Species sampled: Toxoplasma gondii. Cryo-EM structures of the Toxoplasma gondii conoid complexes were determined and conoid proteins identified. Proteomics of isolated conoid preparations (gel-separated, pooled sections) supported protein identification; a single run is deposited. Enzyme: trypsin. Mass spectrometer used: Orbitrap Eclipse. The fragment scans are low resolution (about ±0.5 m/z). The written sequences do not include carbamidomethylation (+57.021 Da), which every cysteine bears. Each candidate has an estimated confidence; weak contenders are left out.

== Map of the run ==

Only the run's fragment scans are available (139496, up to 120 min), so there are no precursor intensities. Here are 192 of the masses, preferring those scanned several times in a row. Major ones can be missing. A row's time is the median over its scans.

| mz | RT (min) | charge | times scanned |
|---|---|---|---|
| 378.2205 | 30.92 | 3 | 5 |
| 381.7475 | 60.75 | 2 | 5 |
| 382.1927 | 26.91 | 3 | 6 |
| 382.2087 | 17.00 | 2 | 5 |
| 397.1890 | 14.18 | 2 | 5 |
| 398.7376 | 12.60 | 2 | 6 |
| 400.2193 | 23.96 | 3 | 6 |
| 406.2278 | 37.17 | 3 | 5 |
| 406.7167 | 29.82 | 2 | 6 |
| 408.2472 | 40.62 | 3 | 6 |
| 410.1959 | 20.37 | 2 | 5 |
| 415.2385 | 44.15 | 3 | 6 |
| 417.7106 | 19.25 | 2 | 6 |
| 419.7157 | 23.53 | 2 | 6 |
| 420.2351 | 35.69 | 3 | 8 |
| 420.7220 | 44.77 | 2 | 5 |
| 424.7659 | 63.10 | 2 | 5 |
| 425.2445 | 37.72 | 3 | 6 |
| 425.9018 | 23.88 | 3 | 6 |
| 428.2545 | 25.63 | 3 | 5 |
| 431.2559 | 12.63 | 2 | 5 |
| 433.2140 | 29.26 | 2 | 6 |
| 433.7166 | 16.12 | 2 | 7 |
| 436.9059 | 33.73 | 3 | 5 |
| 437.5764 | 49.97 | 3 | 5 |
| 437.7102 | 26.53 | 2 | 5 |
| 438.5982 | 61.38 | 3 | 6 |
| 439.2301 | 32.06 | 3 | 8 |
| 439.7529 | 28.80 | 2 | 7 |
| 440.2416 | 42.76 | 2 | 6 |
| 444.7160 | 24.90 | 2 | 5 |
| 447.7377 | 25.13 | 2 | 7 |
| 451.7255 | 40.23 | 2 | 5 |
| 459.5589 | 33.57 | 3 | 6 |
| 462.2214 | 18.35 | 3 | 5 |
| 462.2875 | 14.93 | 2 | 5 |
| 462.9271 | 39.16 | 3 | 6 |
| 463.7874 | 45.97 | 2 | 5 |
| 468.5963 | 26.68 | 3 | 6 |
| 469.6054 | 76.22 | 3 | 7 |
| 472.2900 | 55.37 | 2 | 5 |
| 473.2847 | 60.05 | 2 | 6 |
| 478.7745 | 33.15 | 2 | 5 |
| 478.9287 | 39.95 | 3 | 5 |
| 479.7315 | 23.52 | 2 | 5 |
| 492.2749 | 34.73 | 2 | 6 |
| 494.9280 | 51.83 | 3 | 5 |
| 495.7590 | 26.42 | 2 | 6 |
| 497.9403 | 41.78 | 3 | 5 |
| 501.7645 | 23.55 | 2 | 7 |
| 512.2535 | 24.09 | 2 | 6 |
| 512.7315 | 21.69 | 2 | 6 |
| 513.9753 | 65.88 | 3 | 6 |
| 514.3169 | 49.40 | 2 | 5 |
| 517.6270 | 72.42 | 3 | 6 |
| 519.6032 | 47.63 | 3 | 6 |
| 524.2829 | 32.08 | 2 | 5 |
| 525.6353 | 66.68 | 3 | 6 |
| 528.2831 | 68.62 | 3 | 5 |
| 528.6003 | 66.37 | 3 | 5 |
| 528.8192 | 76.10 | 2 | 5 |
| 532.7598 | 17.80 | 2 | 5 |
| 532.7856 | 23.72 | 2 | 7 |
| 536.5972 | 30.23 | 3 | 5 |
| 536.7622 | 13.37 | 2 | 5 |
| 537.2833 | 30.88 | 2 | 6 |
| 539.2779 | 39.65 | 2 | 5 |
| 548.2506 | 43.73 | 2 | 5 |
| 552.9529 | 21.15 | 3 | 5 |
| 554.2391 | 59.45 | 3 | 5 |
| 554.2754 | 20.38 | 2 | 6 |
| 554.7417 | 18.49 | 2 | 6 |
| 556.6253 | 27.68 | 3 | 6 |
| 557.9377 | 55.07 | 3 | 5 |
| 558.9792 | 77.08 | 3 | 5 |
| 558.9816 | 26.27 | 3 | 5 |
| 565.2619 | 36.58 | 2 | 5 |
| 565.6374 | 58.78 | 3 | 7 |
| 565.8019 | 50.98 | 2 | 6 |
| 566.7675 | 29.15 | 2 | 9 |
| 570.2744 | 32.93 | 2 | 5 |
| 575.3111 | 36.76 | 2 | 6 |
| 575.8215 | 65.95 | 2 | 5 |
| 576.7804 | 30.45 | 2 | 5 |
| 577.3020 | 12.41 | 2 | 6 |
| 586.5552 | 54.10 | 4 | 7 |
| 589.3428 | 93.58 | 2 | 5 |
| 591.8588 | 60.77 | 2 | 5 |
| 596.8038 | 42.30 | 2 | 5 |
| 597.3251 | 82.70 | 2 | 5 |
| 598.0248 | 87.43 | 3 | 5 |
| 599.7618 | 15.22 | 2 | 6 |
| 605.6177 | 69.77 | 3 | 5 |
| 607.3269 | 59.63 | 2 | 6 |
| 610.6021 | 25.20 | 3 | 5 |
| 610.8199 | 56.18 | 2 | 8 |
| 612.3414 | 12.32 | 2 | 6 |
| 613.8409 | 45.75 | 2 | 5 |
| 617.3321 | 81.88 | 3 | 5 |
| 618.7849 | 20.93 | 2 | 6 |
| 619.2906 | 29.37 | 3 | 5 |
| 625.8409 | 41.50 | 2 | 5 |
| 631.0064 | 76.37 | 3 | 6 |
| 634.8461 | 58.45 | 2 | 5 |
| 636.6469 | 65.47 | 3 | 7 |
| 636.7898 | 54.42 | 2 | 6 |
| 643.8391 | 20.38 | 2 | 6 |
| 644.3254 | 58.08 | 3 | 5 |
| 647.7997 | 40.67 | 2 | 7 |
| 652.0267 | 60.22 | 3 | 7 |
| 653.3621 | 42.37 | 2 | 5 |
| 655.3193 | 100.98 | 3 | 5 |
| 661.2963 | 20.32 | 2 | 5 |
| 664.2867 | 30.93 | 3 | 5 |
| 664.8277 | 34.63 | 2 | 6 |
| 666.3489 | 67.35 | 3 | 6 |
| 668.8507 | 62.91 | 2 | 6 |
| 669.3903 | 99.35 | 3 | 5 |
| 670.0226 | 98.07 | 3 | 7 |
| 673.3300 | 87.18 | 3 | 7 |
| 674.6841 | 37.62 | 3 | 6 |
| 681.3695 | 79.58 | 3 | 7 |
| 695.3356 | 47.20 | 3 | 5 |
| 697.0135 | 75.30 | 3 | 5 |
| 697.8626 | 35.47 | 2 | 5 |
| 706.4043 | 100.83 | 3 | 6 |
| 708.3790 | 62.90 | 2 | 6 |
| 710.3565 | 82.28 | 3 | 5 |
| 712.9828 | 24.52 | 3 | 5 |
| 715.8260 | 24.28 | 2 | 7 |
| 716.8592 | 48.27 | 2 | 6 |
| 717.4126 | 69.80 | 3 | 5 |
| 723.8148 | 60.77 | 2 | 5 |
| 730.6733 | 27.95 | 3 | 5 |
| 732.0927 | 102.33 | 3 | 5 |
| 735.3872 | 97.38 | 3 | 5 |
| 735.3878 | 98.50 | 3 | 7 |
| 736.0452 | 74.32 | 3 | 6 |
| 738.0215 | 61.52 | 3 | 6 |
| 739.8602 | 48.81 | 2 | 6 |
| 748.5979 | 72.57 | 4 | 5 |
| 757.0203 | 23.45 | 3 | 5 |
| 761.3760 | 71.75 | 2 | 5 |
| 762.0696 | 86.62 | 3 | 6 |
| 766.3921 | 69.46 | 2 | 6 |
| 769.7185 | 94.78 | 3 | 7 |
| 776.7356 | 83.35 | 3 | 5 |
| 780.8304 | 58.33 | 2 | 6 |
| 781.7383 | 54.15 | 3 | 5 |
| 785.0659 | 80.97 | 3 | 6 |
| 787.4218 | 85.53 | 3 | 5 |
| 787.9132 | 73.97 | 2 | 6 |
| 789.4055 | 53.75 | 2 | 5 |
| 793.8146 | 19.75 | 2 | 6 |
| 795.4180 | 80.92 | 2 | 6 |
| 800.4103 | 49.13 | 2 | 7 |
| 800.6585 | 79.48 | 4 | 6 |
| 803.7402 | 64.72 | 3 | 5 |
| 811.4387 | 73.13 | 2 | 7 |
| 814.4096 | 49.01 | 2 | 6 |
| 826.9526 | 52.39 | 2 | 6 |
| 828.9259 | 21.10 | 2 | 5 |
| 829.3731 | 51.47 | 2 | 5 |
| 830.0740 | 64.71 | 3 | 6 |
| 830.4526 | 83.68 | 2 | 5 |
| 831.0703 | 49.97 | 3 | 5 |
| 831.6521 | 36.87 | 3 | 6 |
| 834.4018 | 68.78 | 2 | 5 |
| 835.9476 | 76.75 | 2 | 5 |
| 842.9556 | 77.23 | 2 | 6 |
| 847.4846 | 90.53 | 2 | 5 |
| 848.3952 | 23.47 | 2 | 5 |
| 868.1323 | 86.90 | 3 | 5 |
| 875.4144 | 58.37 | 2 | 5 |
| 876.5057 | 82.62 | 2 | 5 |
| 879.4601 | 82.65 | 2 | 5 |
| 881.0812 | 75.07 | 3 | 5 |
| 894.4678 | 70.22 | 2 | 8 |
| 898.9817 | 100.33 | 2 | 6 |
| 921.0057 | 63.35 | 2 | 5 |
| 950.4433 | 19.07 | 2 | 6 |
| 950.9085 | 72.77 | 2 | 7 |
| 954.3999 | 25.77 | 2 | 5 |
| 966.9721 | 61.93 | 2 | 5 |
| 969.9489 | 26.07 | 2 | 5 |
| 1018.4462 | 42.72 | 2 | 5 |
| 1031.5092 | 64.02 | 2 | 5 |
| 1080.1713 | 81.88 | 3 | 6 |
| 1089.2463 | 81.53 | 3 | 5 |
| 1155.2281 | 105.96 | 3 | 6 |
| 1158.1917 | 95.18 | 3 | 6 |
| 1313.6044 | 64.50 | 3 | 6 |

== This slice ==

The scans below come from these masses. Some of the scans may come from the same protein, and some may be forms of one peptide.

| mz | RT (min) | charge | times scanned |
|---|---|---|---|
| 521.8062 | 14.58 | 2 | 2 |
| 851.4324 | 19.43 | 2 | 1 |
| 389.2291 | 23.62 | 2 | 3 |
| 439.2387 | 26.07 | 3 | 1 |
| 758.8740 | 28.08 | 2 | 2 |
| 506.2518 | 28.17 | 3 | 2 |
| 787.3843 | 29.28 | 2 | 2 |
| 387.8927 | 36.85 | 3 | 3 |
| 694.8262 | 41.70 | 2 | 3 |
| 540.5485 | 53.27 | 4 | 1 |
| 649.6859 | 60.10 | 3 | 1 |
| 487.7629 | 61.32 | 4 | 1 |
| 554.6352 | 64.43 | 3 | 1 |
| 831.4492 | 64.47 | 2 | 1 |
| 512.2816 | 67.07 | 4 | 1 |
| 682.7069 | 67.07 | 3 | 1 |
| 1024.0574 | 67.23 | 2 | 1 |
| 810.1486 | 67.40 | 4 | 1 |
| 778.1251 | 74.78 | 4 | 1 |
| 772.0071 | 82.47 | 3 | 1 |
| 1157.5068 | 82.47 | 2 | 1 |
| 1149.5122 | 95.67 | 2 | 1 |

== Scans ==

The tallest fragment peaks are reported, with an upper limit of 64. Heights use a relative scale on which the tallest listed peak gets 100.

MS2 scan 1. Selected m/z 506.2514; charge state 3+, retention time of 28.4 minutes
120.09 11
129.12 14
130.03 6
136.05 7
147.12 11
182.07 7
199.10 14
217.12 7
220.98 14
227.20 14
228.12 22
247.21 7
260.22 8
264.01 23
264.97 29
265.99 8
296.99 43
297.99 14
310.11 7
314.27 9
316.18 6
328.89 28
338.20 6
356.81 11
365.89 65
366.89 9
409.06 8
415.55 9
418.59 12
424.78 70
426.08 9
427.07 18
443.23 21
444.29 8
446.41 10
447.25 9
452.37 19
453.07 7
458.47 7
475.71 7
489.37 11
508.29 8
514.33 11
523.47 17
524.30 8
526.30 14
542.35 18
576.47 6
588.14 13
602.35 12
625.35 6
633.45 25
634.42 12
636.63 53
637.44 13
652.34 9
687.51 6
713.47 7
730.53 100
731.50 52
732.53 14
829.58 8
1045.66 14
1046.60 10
Putative IDs:
1. GSTPESEVPGSWRK 0.99
Source protein: Uncharacterized protein (TGME49_314080, A0A125YNQ9)
Fragment ions:
147.12: y1
489.37: y3
576.47: y4
633.45: y5
730.53: y6
365.89: y6(2+)
829.58: y7
415.55: y7(2+)
1045.66: y9
523.47: y9(2+)
588.14: y10(2+)
636.63: y11(2+)
424.78: y11(3+)
458.47: y12(3+)
129.12: y1-18
713.47: y6-17
228.12: b3-18
634.42: y5+i
731.50: y6+i
1046.60: y9+i

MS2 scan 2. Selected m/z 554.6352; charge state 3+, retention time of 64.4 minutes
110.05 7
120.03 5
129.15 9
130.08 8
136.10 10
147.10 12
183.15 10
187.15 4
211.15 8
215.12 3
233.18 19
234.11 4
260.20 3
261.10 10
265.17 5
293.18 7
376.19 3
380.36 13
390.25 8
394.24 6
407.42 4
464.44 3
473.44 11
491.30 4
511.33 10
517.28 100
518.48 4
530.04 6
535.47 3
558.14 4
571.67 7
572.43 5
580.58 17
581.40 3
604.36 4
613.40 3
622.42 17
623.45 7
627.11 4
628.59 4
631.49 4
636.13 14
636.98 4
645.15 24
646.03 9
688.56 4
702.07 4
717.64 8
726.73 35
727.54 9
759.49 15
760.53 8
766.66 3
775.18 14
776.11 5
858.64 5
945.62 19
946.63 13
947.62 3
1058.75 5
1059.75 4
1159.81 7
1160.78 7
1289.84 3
Putative IDs:
1. LPYETISVHSQFLK 0.99
Source protein: Uncharacterized protein (TGME49_314080, A0A125YNQ9)
Fragment ions:
147.10: y1
260.20: y2
407.42: y3
535.47: y4
622.42: y5
759.49: y6
380.36: y6(2+)
858.64: y7
945.62: y8
473.44: y8(2+)
1058.75: y9
530.04: y9(2+)
1159.81: y10
580.58: y10(2+)
645.15: y11(2+)
726.73: y12(2+)
775.18: y13(2+)
211.15: b2
628.59: b11(2+)
702.07: b12(2+)
129.15: y1-18
390.25: y3-17
636.13: y11-18(2+)
183.15: a2
517.28: y13(3+) or y4-18
717.64: b6 or y12-18(2+)
110.05: immonium H
120.03: immonium F
136.10: immonium Y
623.45: y5+i
760.53: y6+i
946.63: y8+i
1059.75: y9+i

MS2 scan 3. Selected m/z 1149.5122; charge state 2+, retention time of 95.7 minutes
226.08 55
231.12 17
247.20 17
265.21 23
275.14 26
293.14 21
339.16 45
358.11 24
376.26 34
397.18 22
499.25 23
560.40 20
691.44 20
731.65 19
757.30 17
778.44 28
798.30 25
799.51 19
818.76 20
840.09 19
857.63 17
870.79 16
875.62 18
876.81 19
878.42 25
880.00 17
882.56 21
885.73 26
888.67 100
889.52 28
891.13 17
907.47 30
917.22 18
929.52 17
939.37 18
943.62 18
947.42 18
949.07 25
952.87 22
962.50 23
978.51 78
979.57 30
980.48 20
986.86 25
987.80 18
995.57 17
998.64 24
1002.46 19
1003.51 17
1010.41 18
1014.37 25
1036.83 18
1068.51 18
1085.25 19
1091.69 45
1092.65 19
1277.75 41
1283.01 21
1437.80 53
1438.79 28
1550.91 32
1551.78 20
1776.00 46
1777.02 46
Putative IDs:
1. EYTEPQLCWIAESMYSYK 0.99
Source protein: Uncharacterized protein (TGME49_314080, A0A125YNQ9)
Fragment ions:
560.40: y4
691.44: y5
778.44: y6
907.47: y7
978.51: y8
1091.69: y9
1277.75: y10
1437.80: y11
1550.91: y12
840.09: y13(2+)
1776.00: y14
888.67: y14(2+)
1085.25: y17(2+)
293.14: b2
376.26: b3-18
265.21: a2
979.57: y8+i
1092.65: y9+i
1438.79: y11+i
1551.78: y12+i
1777.02: y14+i

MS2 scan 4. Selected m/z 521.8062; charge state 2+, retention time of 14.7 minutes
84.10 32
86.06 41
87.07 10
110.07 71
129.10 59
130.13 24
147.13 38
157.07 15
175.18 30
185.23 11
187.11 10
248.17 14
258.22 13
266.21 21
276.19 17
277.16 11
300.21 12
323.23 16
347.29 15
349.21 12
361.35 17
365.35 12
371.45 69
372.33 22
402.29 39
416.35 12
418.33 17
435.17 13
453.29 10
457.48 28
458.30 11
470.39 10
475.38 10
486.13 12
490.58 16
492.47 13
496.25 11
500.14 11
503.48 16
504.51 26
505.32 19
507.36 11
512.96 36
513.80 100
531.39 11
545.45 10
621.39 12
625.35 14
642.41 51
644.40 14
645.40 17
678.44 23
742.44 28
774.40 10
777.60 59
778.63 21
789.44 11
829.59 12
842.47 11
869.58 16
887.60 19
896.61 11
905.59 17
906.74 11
Putative IDs:
1. HKVFLAAEK 0.99
Source protein: Uncharacterized protein (TGME49_314080, A0A125YNQ9)
Fragment ions:
147.13: y1
276.19: y2
418.33: y4
531.39: y5
678.44: y6
777.60: y7
905.59: y8
453.29: y8(2+)
266.21: b2
365.35: b3
625.35: b5
896.61: b8
129.10: y1-18
258.22: y2-18
887.60: y8-18
248.17: b2-18
347.29: b3-18 or y3
512.96: prec-18(2+)
86.06: immonium L/I
778.63: y7+i
906.74: y8+i

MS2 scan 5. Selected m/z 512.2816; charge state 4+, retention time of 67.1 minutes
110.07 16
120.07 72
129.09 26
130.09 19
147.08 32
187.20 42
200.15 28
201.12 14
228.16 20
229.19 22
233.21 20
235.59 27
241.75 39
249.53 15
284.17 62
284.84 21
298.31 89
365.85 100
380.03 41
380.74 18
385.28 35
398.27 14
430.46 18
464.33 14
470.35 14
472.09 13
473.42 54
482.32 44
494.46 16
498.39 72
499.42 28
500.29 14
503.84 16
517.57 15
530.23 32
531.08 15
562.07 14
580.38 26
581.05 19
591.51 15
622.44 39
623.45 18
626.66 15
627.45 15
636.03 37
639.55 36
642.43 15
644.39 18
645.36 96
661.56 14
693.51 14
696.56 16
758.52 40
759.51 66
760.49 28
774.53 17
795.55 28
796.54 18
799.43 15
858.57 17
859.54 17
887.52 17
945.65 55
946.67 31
Relative to scan 2, the neutral mass is about 384.21 Da heavier. Recurring here: that scan's y1, y5, y6, y7, y8, y8(2+), y9(2+) and y10(2+).
Putative IDs:
1. LDRLPYETISVHSQFLK 0.99
Source protein: Uncharacterized protein (TGME49_314080, A0A125YNQ9)
Fragment ions:
147.08: y1
622.44: y5
759.51: y6
858.57: y7
945.65: y8
473.42: y8(2+)
530.23: y9(2+)
580.38: y10(2+)
229.19: b2
385.28: b3
498.39: b4
298.31: b5(2+)
758.52: b6
380.03: b6(2+)
887.52: b7
644.39: b11(2+)
859.54: a7
110.07: immonium H
120.07: immonium F
499.42: b4+i
623.45: y5+i
760.49: y6+i
946.67: y8+i

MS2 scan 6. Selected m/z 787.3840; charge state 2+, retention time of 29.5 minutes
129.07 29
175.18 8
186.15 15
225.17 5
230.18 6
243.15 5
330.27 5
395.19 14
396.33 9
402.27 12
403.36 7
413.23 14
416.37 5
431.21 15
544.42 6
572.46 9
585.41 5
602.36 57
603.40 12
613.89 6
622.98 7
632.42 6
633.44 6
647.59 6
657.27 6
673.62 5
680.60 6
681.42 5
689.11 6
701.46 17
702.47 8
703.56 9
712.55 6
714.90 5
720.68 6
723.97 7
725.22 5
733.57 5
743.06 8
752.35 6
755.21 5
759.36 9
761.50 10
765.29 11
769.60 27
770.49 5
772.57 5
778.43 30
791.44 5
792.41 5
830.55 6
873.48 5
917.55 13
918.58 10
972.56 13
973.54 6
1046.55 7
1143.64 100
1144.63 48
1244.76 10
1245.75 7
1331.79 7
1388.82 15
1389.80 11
Putative IDs:
1. GKGSTPESEVPGSWR 0.99
Source protein: Uncharacterized protein (TGME49_314080, A0A125YNQ9)
Fragment ions:
175.18: y1
602.36: y5
701.46: y6
830.55: y7
917.55: y8
1046.55: y9
1143.64: y10
572.46: y10(2+)
1244.76: y11
622.98: y11(2+)
1331.79: y12
1388.82: y13
759.36: y14(2+)
186.15: b2
243.15: b3
330.27: b4
873.48: b9
972.56: b10
585.41: y5-17
613.89: y11-18(2+)
225.17: b3-18
413.23: b5-18
431.21: b5 or y3-17
778.43: prec-18(2+)
603.40: y5+i
702.47: y6+i
918.58: y8+i
973.54: b10+i
1144.63: y10+i
1245.75: y11+i
1389.80: y13+i

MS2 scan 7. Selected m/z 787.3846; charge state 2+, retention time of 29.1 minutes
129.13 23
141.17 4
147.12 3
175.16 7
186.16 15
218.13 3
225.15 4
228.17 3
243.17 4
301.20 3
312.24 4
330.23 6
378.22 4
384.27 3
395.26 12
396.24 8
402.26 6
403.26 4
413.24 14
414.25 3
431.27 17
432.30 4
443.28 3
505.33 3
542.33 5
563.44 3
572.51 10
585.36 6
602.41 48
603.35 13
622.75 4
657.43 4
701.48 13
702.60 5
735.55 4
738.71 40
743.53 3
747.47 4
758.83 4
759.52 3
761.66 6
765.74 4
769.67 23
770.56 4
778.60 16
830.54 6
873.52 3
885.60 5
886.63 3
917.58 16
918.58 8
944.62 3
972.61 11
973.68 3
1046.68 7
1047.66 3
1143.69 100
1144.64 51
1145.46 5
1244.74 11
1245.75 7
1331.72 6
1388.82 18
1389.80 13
The same precursor as scan 6 and at about the same time. Recurring here: scan 6's y7, y8, y9, y10, y10(2+), y11, y12 and y13.
Putative IDs:
1. GKGSTPESEVPGSWR 0.99
Source protein: Uncharacterized protein (TGME49_314080, A0A125YNQ9)
Fragment ions:
175.16: y1
505.33: y4
602.41: y5
701.48: y6
830.54: y7
917.58: y8
1046.68: y9
1143.69: y10
572.51: y10(2+)
1244.74: y11
1331.72: y12
1388.82: y13
186.16: b2
243.17: b3
330.23: b4
431.27: b5
657.43: b7
873.52: b9
972.61: b10
585.36: y5-17
225.15: b3-18
312.24: b4-18
413.24: b5-18
944.62: a10
778.60: prec-18(2+)
432.30: b5+i
603.35: y5+i
702.60: y6+i
918.58: y8+i
973.68: b10+i
1047.66: y9+i
1144.64: y10+i
1245.75: y11+i
1389.80: y13+i

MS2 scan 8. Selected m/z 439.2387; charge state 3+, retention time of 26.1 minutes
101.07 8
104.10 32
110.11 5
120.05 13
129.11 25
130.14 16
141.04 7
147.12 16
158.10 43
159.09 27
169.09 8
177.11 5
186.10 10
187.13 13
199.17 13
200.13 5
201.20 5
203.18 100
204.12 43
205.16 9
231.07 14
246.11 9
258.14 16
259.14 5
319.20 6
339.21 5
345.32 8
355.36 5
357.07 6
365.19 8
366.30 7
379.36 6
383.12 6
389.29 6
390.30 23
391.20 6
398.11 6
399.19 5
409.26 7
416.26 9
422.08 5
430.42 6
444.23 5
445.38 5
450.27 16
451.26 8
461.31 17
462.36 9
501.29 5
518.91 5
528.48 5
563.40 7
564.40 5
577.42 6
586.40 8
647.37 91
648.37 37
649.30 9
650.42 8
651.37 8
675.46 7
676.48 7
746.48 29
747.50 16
Putative IDs: unknown

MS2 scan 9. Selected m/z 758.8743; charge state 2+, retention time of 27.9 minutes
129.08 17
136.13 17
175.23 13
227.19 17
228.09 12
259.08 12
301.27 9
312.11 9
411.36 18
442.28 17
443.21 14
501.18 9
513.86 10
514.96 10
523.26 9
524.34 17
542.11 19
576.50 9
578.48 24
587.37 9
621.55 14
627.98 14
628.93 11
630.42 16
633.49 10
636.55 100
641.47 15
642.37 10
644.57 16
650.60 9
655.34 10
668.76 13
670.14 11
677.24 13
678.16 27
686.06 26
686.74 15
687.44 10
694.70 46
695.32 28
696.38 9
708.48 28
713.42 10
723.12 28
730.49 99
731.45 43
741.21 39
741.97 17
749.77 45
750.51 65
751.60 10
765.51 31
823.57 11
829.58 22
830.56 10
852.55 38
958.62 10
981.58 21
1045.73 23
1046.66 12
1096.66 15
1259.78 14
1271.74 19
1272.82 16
Same neutral mass as scan 1, in a different charge state and at about the same time. Recurring here: scan 1's y4, y5, y6, y7, y9 and y11(2+).
Putative IDs:
1. GSTPESEVPGSWRK 0.99
Source protein: Uncharacterized protein (TGME49_314080, A0A125YNQ9)
Fragment ions:
576.50: y4
633.49: y5
730.49: y6
829.58: y7
958.62: y8
1045.73: y9
1271.74: y11
636.55: y11(2+)
686.06: b13(2+)
713.42: y6-17
749.77: prec-18(2+)
731.45: y6+i
830.56: y7+i
1046.66: y9+i
1272.82: y11+i

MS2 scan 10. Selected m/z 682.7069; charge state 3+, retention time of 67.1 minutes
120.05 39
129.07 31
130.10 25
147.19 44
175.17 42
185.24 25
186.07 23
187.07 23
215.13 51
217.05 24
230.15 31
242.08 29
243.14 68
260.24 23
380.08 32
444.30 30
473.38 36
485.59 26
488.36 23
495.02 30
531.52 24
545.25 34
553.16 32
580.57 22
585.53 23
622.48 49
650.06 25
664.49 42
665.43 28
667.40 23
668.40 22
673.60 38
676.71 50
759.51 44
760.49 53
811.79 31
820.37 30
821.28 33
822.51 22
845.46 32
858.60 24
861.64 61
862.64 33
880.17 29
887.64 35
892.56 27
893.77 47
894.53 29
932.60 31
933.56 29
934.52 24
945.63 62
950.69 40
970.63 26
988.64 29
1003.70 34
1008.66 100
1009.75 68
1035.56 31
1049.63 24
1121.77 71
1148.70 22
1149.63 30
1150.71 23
Same neutral mass as scan 5, at another charge and at about the same time. The peaks in common include scan 5's b7, y1, y5, y6, y7, y8, y8(2+) and y10(2+).
Putative IDs:
1. LDRLPYETISVHSQFLK 0.99
Source protein: Uncharacterized protein (TGME49_314080, A0A125YNQ9)
Fragment ions:
147.19: y1
260.24: y2
622.48: y5
759.51: y6
858.60: y7
945.63: y8
473.38: y8(2+)
580.57: y10(2+)
887.64: b7
444.30: b7(2+)
988.64: b8
495.02: b8(2+)
820.37: b14(2+)
950.69: b16(2+)
970.63: b8-18
676.71: prec-18(3+)
120.05: immonium F

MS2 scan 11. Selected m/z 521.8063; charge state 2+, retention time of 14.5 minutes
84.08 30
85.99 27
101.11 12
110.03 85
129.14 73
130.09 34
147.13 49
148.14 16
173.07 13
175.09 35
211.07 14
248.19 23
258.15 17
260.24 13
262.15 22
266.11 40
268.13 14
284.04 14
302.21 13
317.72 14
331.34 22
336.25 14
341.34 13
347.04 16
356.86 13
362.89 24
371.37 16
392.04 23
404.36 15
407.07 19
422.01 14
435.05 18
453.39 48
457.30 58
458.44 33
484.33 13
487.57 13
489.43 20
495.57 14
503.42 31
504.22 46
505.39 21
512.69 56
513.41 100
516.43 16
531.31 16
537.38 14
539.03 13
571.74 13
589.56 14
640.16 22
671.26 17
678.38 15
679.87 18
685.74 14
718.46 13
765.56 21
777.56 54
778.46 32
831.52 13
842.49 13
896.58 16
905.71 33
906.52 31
Same precursor as scan 4 and at about the same time. Recurring here: that scan's b2, b8, y1, y5, y6, y7, y8 and y8(2+).
Putative IDs:
1. HKVFLAAEK 0.99
Source protein: Uncharacterized protein (TGME49_314080, A0A125YNQ9)
Fragment ions:
147.13: y1
531.31: y5
678.38: y6
777.56: y7
905.71: y8
453.39: y8(2+)
266.11: b2
896.58: b8
129.14: y1-18
248.19: b2-18
512.69: prec-18(2+)
85.99: immonium L/I
778.46: y7+i

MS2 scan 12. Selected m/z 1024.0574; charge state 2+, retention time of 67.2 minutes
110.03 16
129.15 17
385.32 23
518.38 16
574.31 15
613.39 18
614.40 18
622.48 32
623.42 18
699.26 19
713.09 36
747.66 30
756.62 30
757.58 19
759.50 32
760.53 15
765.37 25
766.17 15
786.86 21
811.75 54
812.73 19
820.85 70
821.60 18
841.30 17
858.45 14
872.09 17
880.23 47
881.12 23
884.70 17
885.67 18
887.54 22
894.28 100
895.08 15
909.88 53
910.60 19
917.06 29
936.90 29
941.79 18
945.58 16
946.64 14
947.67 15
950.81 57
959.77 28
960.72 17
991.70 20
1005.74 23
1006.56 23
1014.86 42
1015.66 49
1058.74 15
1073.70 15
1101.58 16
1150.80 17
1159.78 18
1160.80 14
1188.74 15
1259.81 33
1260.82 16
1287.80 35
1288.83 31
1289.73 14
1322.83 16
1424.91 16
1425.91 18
Putative IDs:
1. LDRLPYETISVHSQFLK as its M+1 isotope 0.99
Source protein: Uncharacterized protein (TGME49_314080, A0A125YNQ9)
Fragment ions:
622.48: y5
759.50: y6
858.45: y7
945.58: y8
1058.74: y9
1159.78: y10
909.88: y15(2+)
385.32: b3
887.54: b7
1101.58: b9
1188.74: b10
1287.80: b11
1424.91: b12
713.09: b12(2+)
756.62: b13(2+)
820.85: b14(2+)
894.28: b15(2+)
950.81: b16(2+)
129.15: y1-18
518.38: y4-17
1073.70: a9
1014.86: prec-18(2+)
110.03: immonium H
760.53: y6+i
1160.80: y10+i

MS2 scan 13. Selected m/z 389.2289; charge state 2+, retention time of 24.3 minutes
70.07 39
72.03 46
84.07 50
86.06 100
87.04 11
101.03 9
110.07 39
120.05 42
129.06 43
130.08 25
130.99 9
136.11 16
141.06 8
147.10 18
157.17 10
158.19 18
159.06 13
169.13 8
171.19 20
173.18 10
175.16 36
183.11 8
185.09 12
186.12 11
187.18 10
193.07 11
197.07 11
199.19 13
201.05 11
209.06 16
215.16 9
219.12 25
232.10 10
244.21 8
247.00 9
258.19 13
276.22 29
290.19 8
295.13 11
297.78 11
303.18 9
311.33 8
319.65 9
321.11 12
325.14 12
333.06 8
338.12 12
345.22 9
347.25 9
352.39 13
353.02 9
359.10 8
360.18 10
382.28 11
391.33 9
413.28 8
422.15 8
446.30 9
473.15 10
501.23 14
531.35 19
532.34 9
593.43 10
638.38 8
Compared with scan 4, the neutral mass is about 265.15 Da lighter. Shared peaks include scan 4's y1, y2 and y5. Shifted by that mass: scan 4's b5 to 360.18 (b3 here).
Putative IDs:
1. VFLAAEK 0.95
Source protein: Uncharacterized protein (TGME49_314080, A0A125YNQ9)
Fragment ions:
147.10: y1
276.22: y2
347.25: y3
531.35: y5
247.00: b2
360.18: b3
129.06: y1-18
413.28: b4-18
219.12: a2
86.06: immonium L/I
120.05: immonium F
532.34: y5+i

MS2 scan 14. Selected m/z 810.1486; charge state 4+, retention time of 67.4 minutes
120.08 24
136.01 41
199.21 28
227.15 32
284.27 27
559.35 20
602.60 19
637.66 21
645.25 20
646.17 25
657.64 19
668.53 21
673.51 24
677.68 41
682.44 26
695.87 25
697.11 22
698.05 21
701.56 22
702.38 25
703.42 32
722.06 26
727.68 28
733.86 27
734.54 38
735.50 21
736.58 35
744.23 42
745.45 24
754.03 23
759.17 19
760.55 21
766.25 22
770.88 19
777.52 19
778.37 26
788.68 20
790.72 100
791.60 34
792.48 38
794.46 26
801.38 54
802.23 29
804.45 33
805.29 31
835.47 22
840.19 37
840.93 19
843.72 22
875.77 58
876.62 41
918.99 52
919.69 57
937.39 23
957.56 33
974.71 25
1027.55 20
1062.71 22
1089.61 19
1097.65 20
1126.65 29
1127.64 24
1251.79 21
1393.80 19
Putative IDs:
1. KTQTFSTYSDNQSAVLIQVYEGERPM(+15.99)TK 0.90
Source protein: Chaperonin protein BiP (TGME49_311720, A0A125YJG5)
Fragment ions:
777.52: y6
1126.65: y9
733.86: y12(2+)
790.72: y13(2+)
840.19: y14(2+)
875.77: y15(2+)
918.99: y16(2+)
1097.65: y19(2+)
794.46: b7
957.56: b8
637.66: b11(2+)
701.56: b12(2+)
1027.55: b9-17
120.08: immonium F
136.01: immonium Y
1127.64: y9+i

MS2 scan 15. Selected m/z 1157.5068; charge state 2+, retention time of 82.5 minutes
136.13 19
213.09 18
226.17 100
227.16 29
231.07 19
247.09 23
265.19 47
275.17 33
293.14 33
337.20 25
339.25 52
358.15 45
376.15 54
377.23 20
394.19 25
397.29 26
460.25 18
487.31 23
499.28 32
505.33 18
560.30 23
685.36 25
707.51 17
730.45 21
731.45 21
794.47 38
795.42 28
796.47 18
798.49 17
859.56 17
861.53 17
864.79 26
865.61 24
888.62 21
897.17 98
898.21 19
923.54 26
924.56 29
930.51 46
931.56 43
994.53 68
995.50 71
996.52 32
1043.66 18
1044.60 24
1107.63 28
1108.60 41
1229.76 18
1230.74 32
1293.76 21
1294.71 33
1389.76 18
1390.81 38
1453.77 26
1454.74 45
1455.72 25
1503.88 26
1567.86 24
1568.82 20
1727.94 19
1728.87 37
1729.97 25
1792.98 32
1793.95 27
Against scan 3, the neutral mass is about 15.99 Da heavier. Recurring here: scan 3's b2 and y4. Shifted by that mass: scan 3's y5 to 707.51, y6 to 794.47, y7 to 923.54, y8 to 994.53, y9 to 1107.63.
Putative IDs:
1. EYTEPQLCWIAESM(+15.99)YSYK 0.99
Source protein: Uncharacterized protein (TGME49_314080, A0A125YNQ9)
Fragment ions:
397.29: y3
560.30: y4
707.51: y5
794.47: y6
923.54: y7
994.53: y8
1107.63: y9
1293.76: y10
1453.77: y11
293.14: b2
394.19: b3
861.53: b7
275.17: b2-18
376.15: b3-18
505.33: b4-18
730.45: b6-18
731.45: b6-17
265.19: a2
136.13: immonium Y
377.23: b3-18+i

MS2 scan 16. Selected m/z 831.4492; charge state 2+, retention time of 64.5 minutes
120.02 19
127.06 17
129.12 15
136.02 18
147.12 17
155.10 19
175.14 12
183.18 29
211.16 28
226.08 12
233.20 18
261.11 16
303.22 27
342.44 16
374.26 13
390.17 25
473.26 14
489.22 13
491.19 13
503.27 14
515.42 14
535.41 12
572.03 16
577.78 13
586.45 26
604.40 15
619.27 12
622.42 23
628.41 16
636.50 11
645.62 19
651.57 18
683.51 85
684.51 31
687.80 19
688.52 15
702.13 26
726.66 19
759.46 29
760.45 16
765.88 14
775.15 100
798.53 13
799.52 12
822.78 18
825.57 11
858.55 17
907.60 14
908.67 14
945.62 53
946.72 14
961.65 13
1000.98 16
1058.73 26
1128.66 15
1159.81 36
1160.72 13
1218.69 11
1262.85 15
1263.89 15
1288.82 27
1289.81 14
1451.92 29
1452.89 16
Same neutral mass as scan 2, in a different charge state and at about the same time. Shared peaks include scan 2's y5, y6, y7, y8, y9, y10, y12(2+) and y13(2+).
Putative IDs:
1. LPYETISVHSQFLK 0.99
Source protein: Uncharacterized protein (TGME49_314080, A0A125YNQ9)
Fragment ions:
147.12: y1
535.41: y4
622.42: y5
759.46: y6
858.55: y7
945.62: y8
1058.73: y9
1159.81: y10
1288.82: y11
1451.92: y12
726.66: y12(2+)
775.15: y13(2+)
211.16: b2
374.26: b3
503.27: b4
604.40: b5
628.41: b11(2+)
702.13: b12(2+)
129.12: y1-18
586.45: b5-18
183.18: a2
822.78: prec-18(2+)
760.45: y6+i
946.72: y8+i
1160.72: y10+i
1289.81: y11+i
1452.89: y12+i

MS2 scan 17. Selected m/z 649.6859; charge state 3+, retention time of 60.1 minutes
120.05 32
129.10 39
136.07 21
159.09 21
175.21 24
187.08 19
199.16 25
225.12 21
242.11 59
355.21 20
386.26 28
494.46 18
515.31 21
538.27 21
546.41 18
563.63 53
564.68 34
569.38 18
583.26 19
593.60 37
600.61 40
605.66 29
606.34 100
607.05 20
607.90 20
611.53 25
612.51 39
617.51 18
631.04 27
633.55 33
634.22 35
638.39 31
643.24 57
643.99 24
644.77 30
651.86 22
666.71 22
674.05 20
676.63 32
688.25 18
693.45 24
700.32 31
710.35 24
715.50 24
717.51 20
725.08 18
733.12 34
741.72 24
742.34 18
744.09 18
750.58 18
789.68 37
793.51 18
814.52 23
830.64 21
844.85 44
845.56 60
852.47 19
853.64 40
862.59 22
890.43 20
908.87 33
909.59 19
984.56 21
Putative IDs:
1. IQQLIKDFFNGKEPNR 0.99
Source protein: Chaperonin protein BiP (TGME49_311720, A0A125YJG5)
Fragment ions:
175.21: y1
386.26: y3
515.31: y4
643.24: y5
700.32: y6
814.52: y7
612.51: y10(2+)
676.63: y11(2+)
733.12: y12(2+)
789.68: y13(2+)
853.64: y14(2+)
569.38: y14(3+)
242.11: b2
225.12: b2-17
120.05: immonium F

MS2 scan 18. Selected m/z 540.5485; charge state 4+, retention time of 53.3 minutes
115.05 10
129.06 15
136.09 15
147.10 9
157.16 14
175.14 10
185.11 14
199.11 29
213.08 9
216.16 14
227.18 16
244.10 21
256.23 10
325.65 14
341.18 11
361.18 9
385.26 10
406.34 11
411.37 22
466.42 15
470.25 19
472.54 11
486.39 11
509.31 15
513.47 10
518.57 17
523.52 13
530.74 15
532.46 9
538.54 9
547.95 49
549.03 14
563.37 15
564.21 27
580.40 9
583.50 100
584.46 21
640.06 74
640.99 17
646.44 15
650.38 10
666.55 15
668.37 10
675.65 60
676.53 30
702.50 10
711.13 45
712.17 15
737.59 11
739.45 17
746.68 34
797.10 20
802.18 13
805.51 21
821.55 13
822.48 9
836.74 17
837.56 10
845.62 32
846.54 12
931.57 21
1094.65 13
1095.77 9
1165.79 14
Putative IDs:
1. IINEPTAAAIAYGLDKKNEK 0.99
Source protein: Chaperonin protein BiP (TGME49_311720, A0A125YJG5)
Fragment ions:
147.10: y1
646.44: y5
931.57: y8
466.42: y8(2+)
1094.65: y9
547.95: y9(2+)
1165.79: y10
583.50: y10(2+)
640.06: y11(2+)
675.65: y12(2+)
711.13: y13(2+)
746.68: y14(2+)
797.10: y15(2+)
845.62: y16(2+)
227.18: b2
341.18: b3
470.25: b4
668.37: b6
739.45: b7
821.55: b16(2+)
650.38: b6-18
136.09: immonium Y
1095.77: y9+i

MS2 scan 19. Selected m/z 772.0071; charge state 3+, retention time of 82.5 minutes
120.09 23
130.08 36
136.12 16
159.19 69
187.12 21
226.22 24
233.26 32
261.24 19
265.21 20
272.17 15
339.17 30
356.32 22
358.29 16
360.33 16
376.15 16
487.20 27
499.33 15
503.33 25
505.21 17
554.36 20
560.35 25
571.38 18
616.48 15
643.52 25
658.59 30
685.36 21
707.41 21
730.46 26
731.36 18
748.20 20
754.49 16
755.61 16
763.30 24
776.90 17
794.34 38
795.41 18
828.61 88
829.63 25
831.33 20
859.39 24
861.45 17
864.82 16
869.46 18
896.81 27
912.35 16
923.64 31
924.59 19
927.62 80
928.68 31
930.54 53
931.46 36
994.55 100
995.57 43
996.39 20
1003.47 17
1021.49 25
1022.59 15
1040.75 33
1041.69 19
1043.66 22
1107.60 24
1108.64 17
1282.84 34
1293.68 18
Same neutral mass as scan 15, in a different charge state and at about the same time. Recurring here: that scan's b7, y4, y5, y6, y7, y8, y9 and y10.
Putative IDs:
1. EYTEPQLCWIAESM(+15.99)YSYK 0.99
Source protein: Uncharacterized protein (TGME49_314080, A0A125YNQ9)
Fragment ions:
560.35: y4
707.41: y5
794.34: y6
923.64: y7
994.55: y8
1107.60: y9
554.36: y9(2+)
1293.68: y10
896.81: y14(2+)
748.20: b6
861.45: b7
1021.49: b8
376.15: b3-18
505.21: b4-18
730.46: b6-18
265.21: a2
136.12: immonium Y
159.19: immonium W
795.41: y6+i
924.59: y7+i
995.57: y8+i
1022.59: b8+i
1108.64: y9+i

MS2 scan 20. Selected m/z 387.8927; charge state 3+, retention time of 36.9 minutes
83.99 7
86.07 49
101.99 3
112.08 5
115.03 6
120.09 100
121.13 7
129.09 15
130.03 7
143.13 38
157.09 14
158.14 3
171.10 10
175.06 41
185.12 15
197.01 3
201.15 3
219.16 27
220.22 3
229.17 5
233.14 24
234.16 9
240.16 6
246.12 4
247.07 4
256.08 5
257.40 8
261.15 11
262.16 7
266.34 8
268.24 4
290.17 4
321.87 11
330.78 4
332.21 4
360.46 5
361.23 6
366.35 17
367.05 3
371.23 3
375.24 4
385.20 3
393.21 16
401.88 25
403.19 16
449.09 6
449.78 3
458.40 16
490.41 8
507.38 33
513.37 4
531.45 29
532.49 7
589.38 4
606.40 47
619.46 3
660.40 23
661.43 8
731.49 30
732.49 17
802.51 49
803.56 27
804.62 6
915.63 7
Compared with scan 13, this peptide measures about 384.21 Da heavier. Shared peaks include scan 13's b2 and b3. Shifted by that mass: that scan's y1 to 531.45 (y4 here), y2 to 660.40 (y5 here), y3 to 731.49 (y6 here), y5 to 915.63 (y8 here).
Putative IDs:
1. VFLAAEKLDR 0.99
Source protein: Uncharacterized protein (TGME49_314080, A0A125YNQ9)
Fragment ions:
175.06: y1
290.17: y2
403.19: y3
531.45: y4
660.40: y5
330.78: y5(2+)
731.49: y6
366.35: y6(2+)
802.51: y7
401.88: y7(2+)
915.63: y8
458.40: y8(2+)
247.07: b2
360.46: b3
157.09: y1-18
385.20: y3-18
513.37: y4-18
321.87: y5-18(2+)
229.17: b2-18
219.16: a2
332.21: a3
86.07: immonium L/I
120.09: immonium F
532.49: y4+i
661.43: y5+i
732.49: y6+i
803.56: y7+i

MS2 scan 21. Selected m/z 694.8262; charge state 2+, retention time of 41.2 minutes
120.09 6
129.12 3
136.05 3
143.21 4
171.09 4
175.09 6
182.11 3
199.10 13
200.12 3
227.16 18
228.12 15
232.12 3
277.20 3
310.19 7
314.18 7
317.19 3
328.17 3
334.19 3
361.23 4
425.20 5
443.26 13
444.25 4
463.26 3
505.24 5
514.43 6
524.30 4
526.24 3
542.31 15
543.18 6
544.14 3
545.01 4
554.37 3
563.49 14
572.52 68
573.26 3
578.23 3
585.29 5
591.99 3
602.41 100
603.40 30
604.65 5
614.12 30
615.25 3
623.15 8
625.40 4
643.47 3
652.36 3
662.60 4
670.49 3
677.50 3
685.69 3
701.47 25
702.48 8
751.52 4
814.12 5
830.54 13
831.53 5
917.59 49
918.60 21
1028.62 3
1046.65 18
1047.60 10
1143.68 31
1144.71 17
Compared with scan 1, this peptide measures about 128.09 Da lighter. Shifted by that mass: scan 1's y3 to 361.23 (y2 here), y5 to 505.24 (y4 here), y6 to 602.41 (y5 here), y7 to 701.47 (y6 here), y9 to 917.59 (y8 here).
Putative IDs:
1. GSTPESEVPGSWR 0.99
Source protein: Uncharacterized protein (TGME49_314080, A0A125YNQ9)
Fragment ions:
175.09: y1
361.23: y2
505.24: y4
602.41: y5
701.47: y6
830.54: y7
917.59: y8
1046.65: y9
1143.68: y10
572.52: y10(2+)
623.15: y11(2+)
585.29: y5-17
563.49: y10-18(2+)
614.12: y11-18(2+)
542.31: b6-17
670.49: b7-18
543.18: b6-17+i
603.40: y5+i
702.48: y6+i
831.53: y7+i
918.60: y8+i
1047.60: y9+i
1144.71: y10+i

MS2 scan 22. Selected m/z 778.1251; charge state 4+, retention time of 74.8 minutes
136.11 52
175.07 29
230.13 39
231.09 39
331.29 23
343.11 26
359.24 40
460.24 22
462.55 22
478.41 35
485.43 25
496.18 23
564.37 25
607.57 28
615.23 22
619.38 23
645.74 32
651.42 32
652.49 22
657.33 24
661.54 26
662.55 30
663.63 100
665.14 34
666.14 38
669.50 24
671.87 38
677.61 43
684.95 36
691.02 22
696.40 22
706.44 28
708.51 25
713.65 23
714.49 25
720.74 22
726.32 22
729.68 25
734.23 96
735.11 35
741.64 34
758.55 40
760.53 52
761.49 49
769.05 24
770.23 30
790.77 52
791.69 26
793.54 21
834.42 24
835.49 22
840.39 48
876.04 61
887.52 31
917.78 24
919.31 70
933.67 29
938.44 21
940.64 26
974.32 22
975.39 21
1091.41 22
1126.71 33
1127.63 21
Compared with scan 14, this peptide measures about 128.09 Da lighter. Recurring here: that scan's y9, y12(2+), y13(2+), y14(2+) and y16(2+).
Putative IDs:
1. TQTFSTYSDNQSAVLIQVYEGERPM(+15.99)TK 0.90
Source protein: Chaperonin protein BiP (TGME49_311720, A0A125YJG5)
Fragment ions:
834.42: y7
1126.71: y9
677.61: y11(2+)
734.23: y12(2+)
790.77: y13(2+)
840.39: y14(2+)
919.31: y16(2+)
230.13: b2
331.29: b3
478.41: b4
974.32: y17-18(2+)
460.24: b4-18
136.11: immonium Y
1127.63: y9+i

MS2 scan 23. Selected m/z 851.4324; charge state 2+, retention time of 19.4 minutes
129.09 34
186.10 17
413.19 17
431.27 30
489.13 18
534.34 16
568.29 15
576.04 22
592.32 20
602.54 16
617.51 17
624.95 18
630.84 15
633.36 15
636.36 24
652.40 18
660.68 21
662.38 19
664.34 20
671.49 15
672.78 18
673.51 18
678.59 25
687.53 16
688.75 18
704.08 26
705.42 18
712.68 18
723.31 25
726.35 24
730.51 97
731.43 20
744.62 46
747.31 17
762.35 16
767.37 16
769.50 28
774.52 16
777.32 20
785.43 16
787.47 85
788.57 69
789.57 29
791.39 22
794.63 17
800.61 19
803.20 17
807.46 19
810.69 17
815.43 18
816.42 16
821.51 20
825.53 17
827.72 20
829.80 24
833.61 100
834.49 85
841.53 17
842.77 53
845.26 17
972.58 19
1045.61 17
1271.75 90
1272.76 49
Against scan 7, this peptide measures about 128.10 Da heavier. Shared peaks include scan 7's b2, b5 and b10. Shifted by that mass: that scan's y4 to 633.36 (y5 here), y5 to 730.51 (y6 here), y6 to 829.80 (y7 here), y8 to 1045.61 (y9 here), y10 to 1271.75 (y11 here).
Putative IDs:
1. GKGSTPESEVPGSWRK 0.98
Source protein: Uncharacterized protein (TGME49_314080, A0A125YNQ9)
Fragment ions:
633.36: y5
730.51: y6
829.80: y7
1045.61: y9
1271.75: y11
186.10: b2
431.27: b5
744.62: b8
972.58: b10
129.09: y1-18
413.19: b5-18
726.35: b8-18
842.77: prec-18(2+)
731.43: y6+i
1272.76: y11+i

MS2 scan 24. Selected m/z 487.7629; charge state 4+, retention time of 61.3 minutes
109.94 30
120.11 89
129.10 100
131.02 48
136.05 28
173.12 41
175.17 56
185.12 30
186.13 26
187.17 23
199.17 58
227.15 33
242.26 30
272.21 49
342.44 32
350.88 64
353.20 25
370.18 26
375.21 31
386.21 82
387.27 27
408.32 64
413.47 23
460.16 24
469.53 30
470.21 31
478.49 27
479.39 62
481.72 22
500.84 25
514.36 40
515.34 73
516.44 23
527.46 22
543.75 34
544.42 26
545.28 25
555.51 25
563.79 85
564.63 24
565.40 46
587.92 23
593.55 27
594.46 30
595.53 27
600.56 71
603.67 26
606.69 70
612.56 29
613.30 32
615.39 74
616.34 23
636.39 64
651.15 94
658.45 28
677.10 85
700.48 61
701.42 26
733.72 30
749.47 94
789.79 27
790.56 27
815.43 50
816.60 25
Against scan 17, the neutral mass is about 0.99 Da heavier. The peaks in common include that scan's b2, y1, y3, y4, y6 and y11(2+).
Putative IDs:
1. IQQLIKDFFN(+0.98)GKEPNR 0.95
Source protein: Chaperonin protein BiP (TGME49_311720, A0A125YJG5)
Fragment ions:
175.17: y1
386.21: y3
515.34: y4
700.48: y6
815.43: y7
481.72: y8(2+)
555.51: y9(2+)
677.10: y11(2+)
733.72: y12(2+)
242.26: b2
370.18: b3
353.20: b3-17
612.56: y15(3+) or y10(2+)
120.11: immonium F
387.27: y3+i
516.44: y4+i
701.42: y6+i
816.60: y7+i

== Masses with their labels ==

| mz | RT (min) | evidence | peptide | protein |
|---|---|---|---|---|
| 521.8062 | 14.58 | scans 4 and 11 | HKVFLAAEK | Uncharacterized protein (A0A125YNQ9) |
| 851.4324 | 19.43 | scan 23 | GKGSTPESEVPGSWRK | Uncharacterized protein (A0A125YNQ9) |
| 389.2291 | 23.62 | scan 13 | VFLAAEK | Uncharacterized protein (A0A125YNQ9) |
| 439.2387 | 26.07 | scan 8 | unknown | - |
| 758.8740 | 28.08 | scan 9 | GSTPESEVPGSWRK | Uncharacterized protein (A0A125YNQ9) |
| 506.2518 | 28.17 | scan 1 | GSTPESEVPGSWRK | Uncharacterized protein (A0A125YNQ9) |
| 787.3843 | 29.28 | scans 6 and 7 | GKGSTPESEVPGSWR | Uncharacterized protein (A0A125YNQ9) |
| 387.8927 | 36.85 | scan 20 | VFLAAEKLDR | Uncharacterized protein (A0A125YNQ9) |
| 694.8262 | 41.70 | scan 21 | GSTPESEVPGSWR | Uncharacterized protein (A0A125YNQ9) |
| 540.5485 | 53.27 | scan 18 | IINEPTAAAIAYGLDKKNEK | Chaperonin protein BiP (A0A125YJG5) |
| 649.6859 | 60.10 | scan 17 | IQQLIKDFFNGKEPNR | Chaperonin protein BiP (A0A125YJG5) |
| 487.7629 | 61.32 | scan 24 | IQQLIKDFFN(+0.98)GKEPNR | Chaperonin protein BiP (A0A125YJG5) |
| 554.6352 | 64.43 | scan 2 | LPYETISVHSQFLK | Uncharacterized protein (A0A125YNQ9) |
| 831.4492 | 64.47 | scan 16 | LPYETISVHSQFLK | Uncharacterized protein (A0A125YNQ9) |
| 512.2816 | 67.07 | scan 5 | LDRLPYETISVHSQFLK | Uncharacterized protein (A0A125YNQ9) |
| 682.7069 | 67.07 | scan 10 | LDRLPYETISVHSQFLK | Uncharacterized protein (A0A125YNQ9) |
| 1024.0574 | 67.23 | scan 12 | LDRLPYETISVHSQFLK as its M+1 isotope | Uncharacterized protein (A0A125YNQ9) |
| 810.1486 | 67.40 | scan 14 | KTQTFSTYSDNQSAVLIQVYEGERPM(+15.99)TK | Chaperonin protein BiP (A0A125YJG5) |
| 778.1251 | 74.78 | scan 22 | TQTFSTYSDNQSAVLIQVYEGERPM(+15.99)TK | Chaperonin protein BiP (A0A125YJG5) |
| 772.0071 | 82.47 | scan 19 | EYTEPQLCWIAESM(+15.99)YSYK | Uncharacterized protein (A0A125YNQ9) |
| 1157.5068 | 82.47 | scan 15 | EYTEPQLCWIAESM(+15.99)YSYK | Uncharacterized protein (A0A125YNQ9) |
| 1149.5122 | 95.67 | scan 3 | EYTEPQLCWIAESMYSYK | Uncharacterized protein (A0A125YNQ9) |

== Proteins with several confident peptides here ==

- Scans 1, 2, 3, 4, 5, 6, 7, 9, 10, 11, 12, 13, 15, 16, 19, 20, 21 and 23: 10 peptides of Uncharacterized protein (TGME49_314080, A0A125YNQ9). These scans cover residues 38-53, 71-88 and 151-176 of its 179 residues.
- Scans 14, 17, 18, 22 and 24: 4 peptides of Chaperonin protein BiP (TGME49_311720, A0A125YJG5). These scans cover residues 207-226, 379-394 and 454-481 of its 668 residues.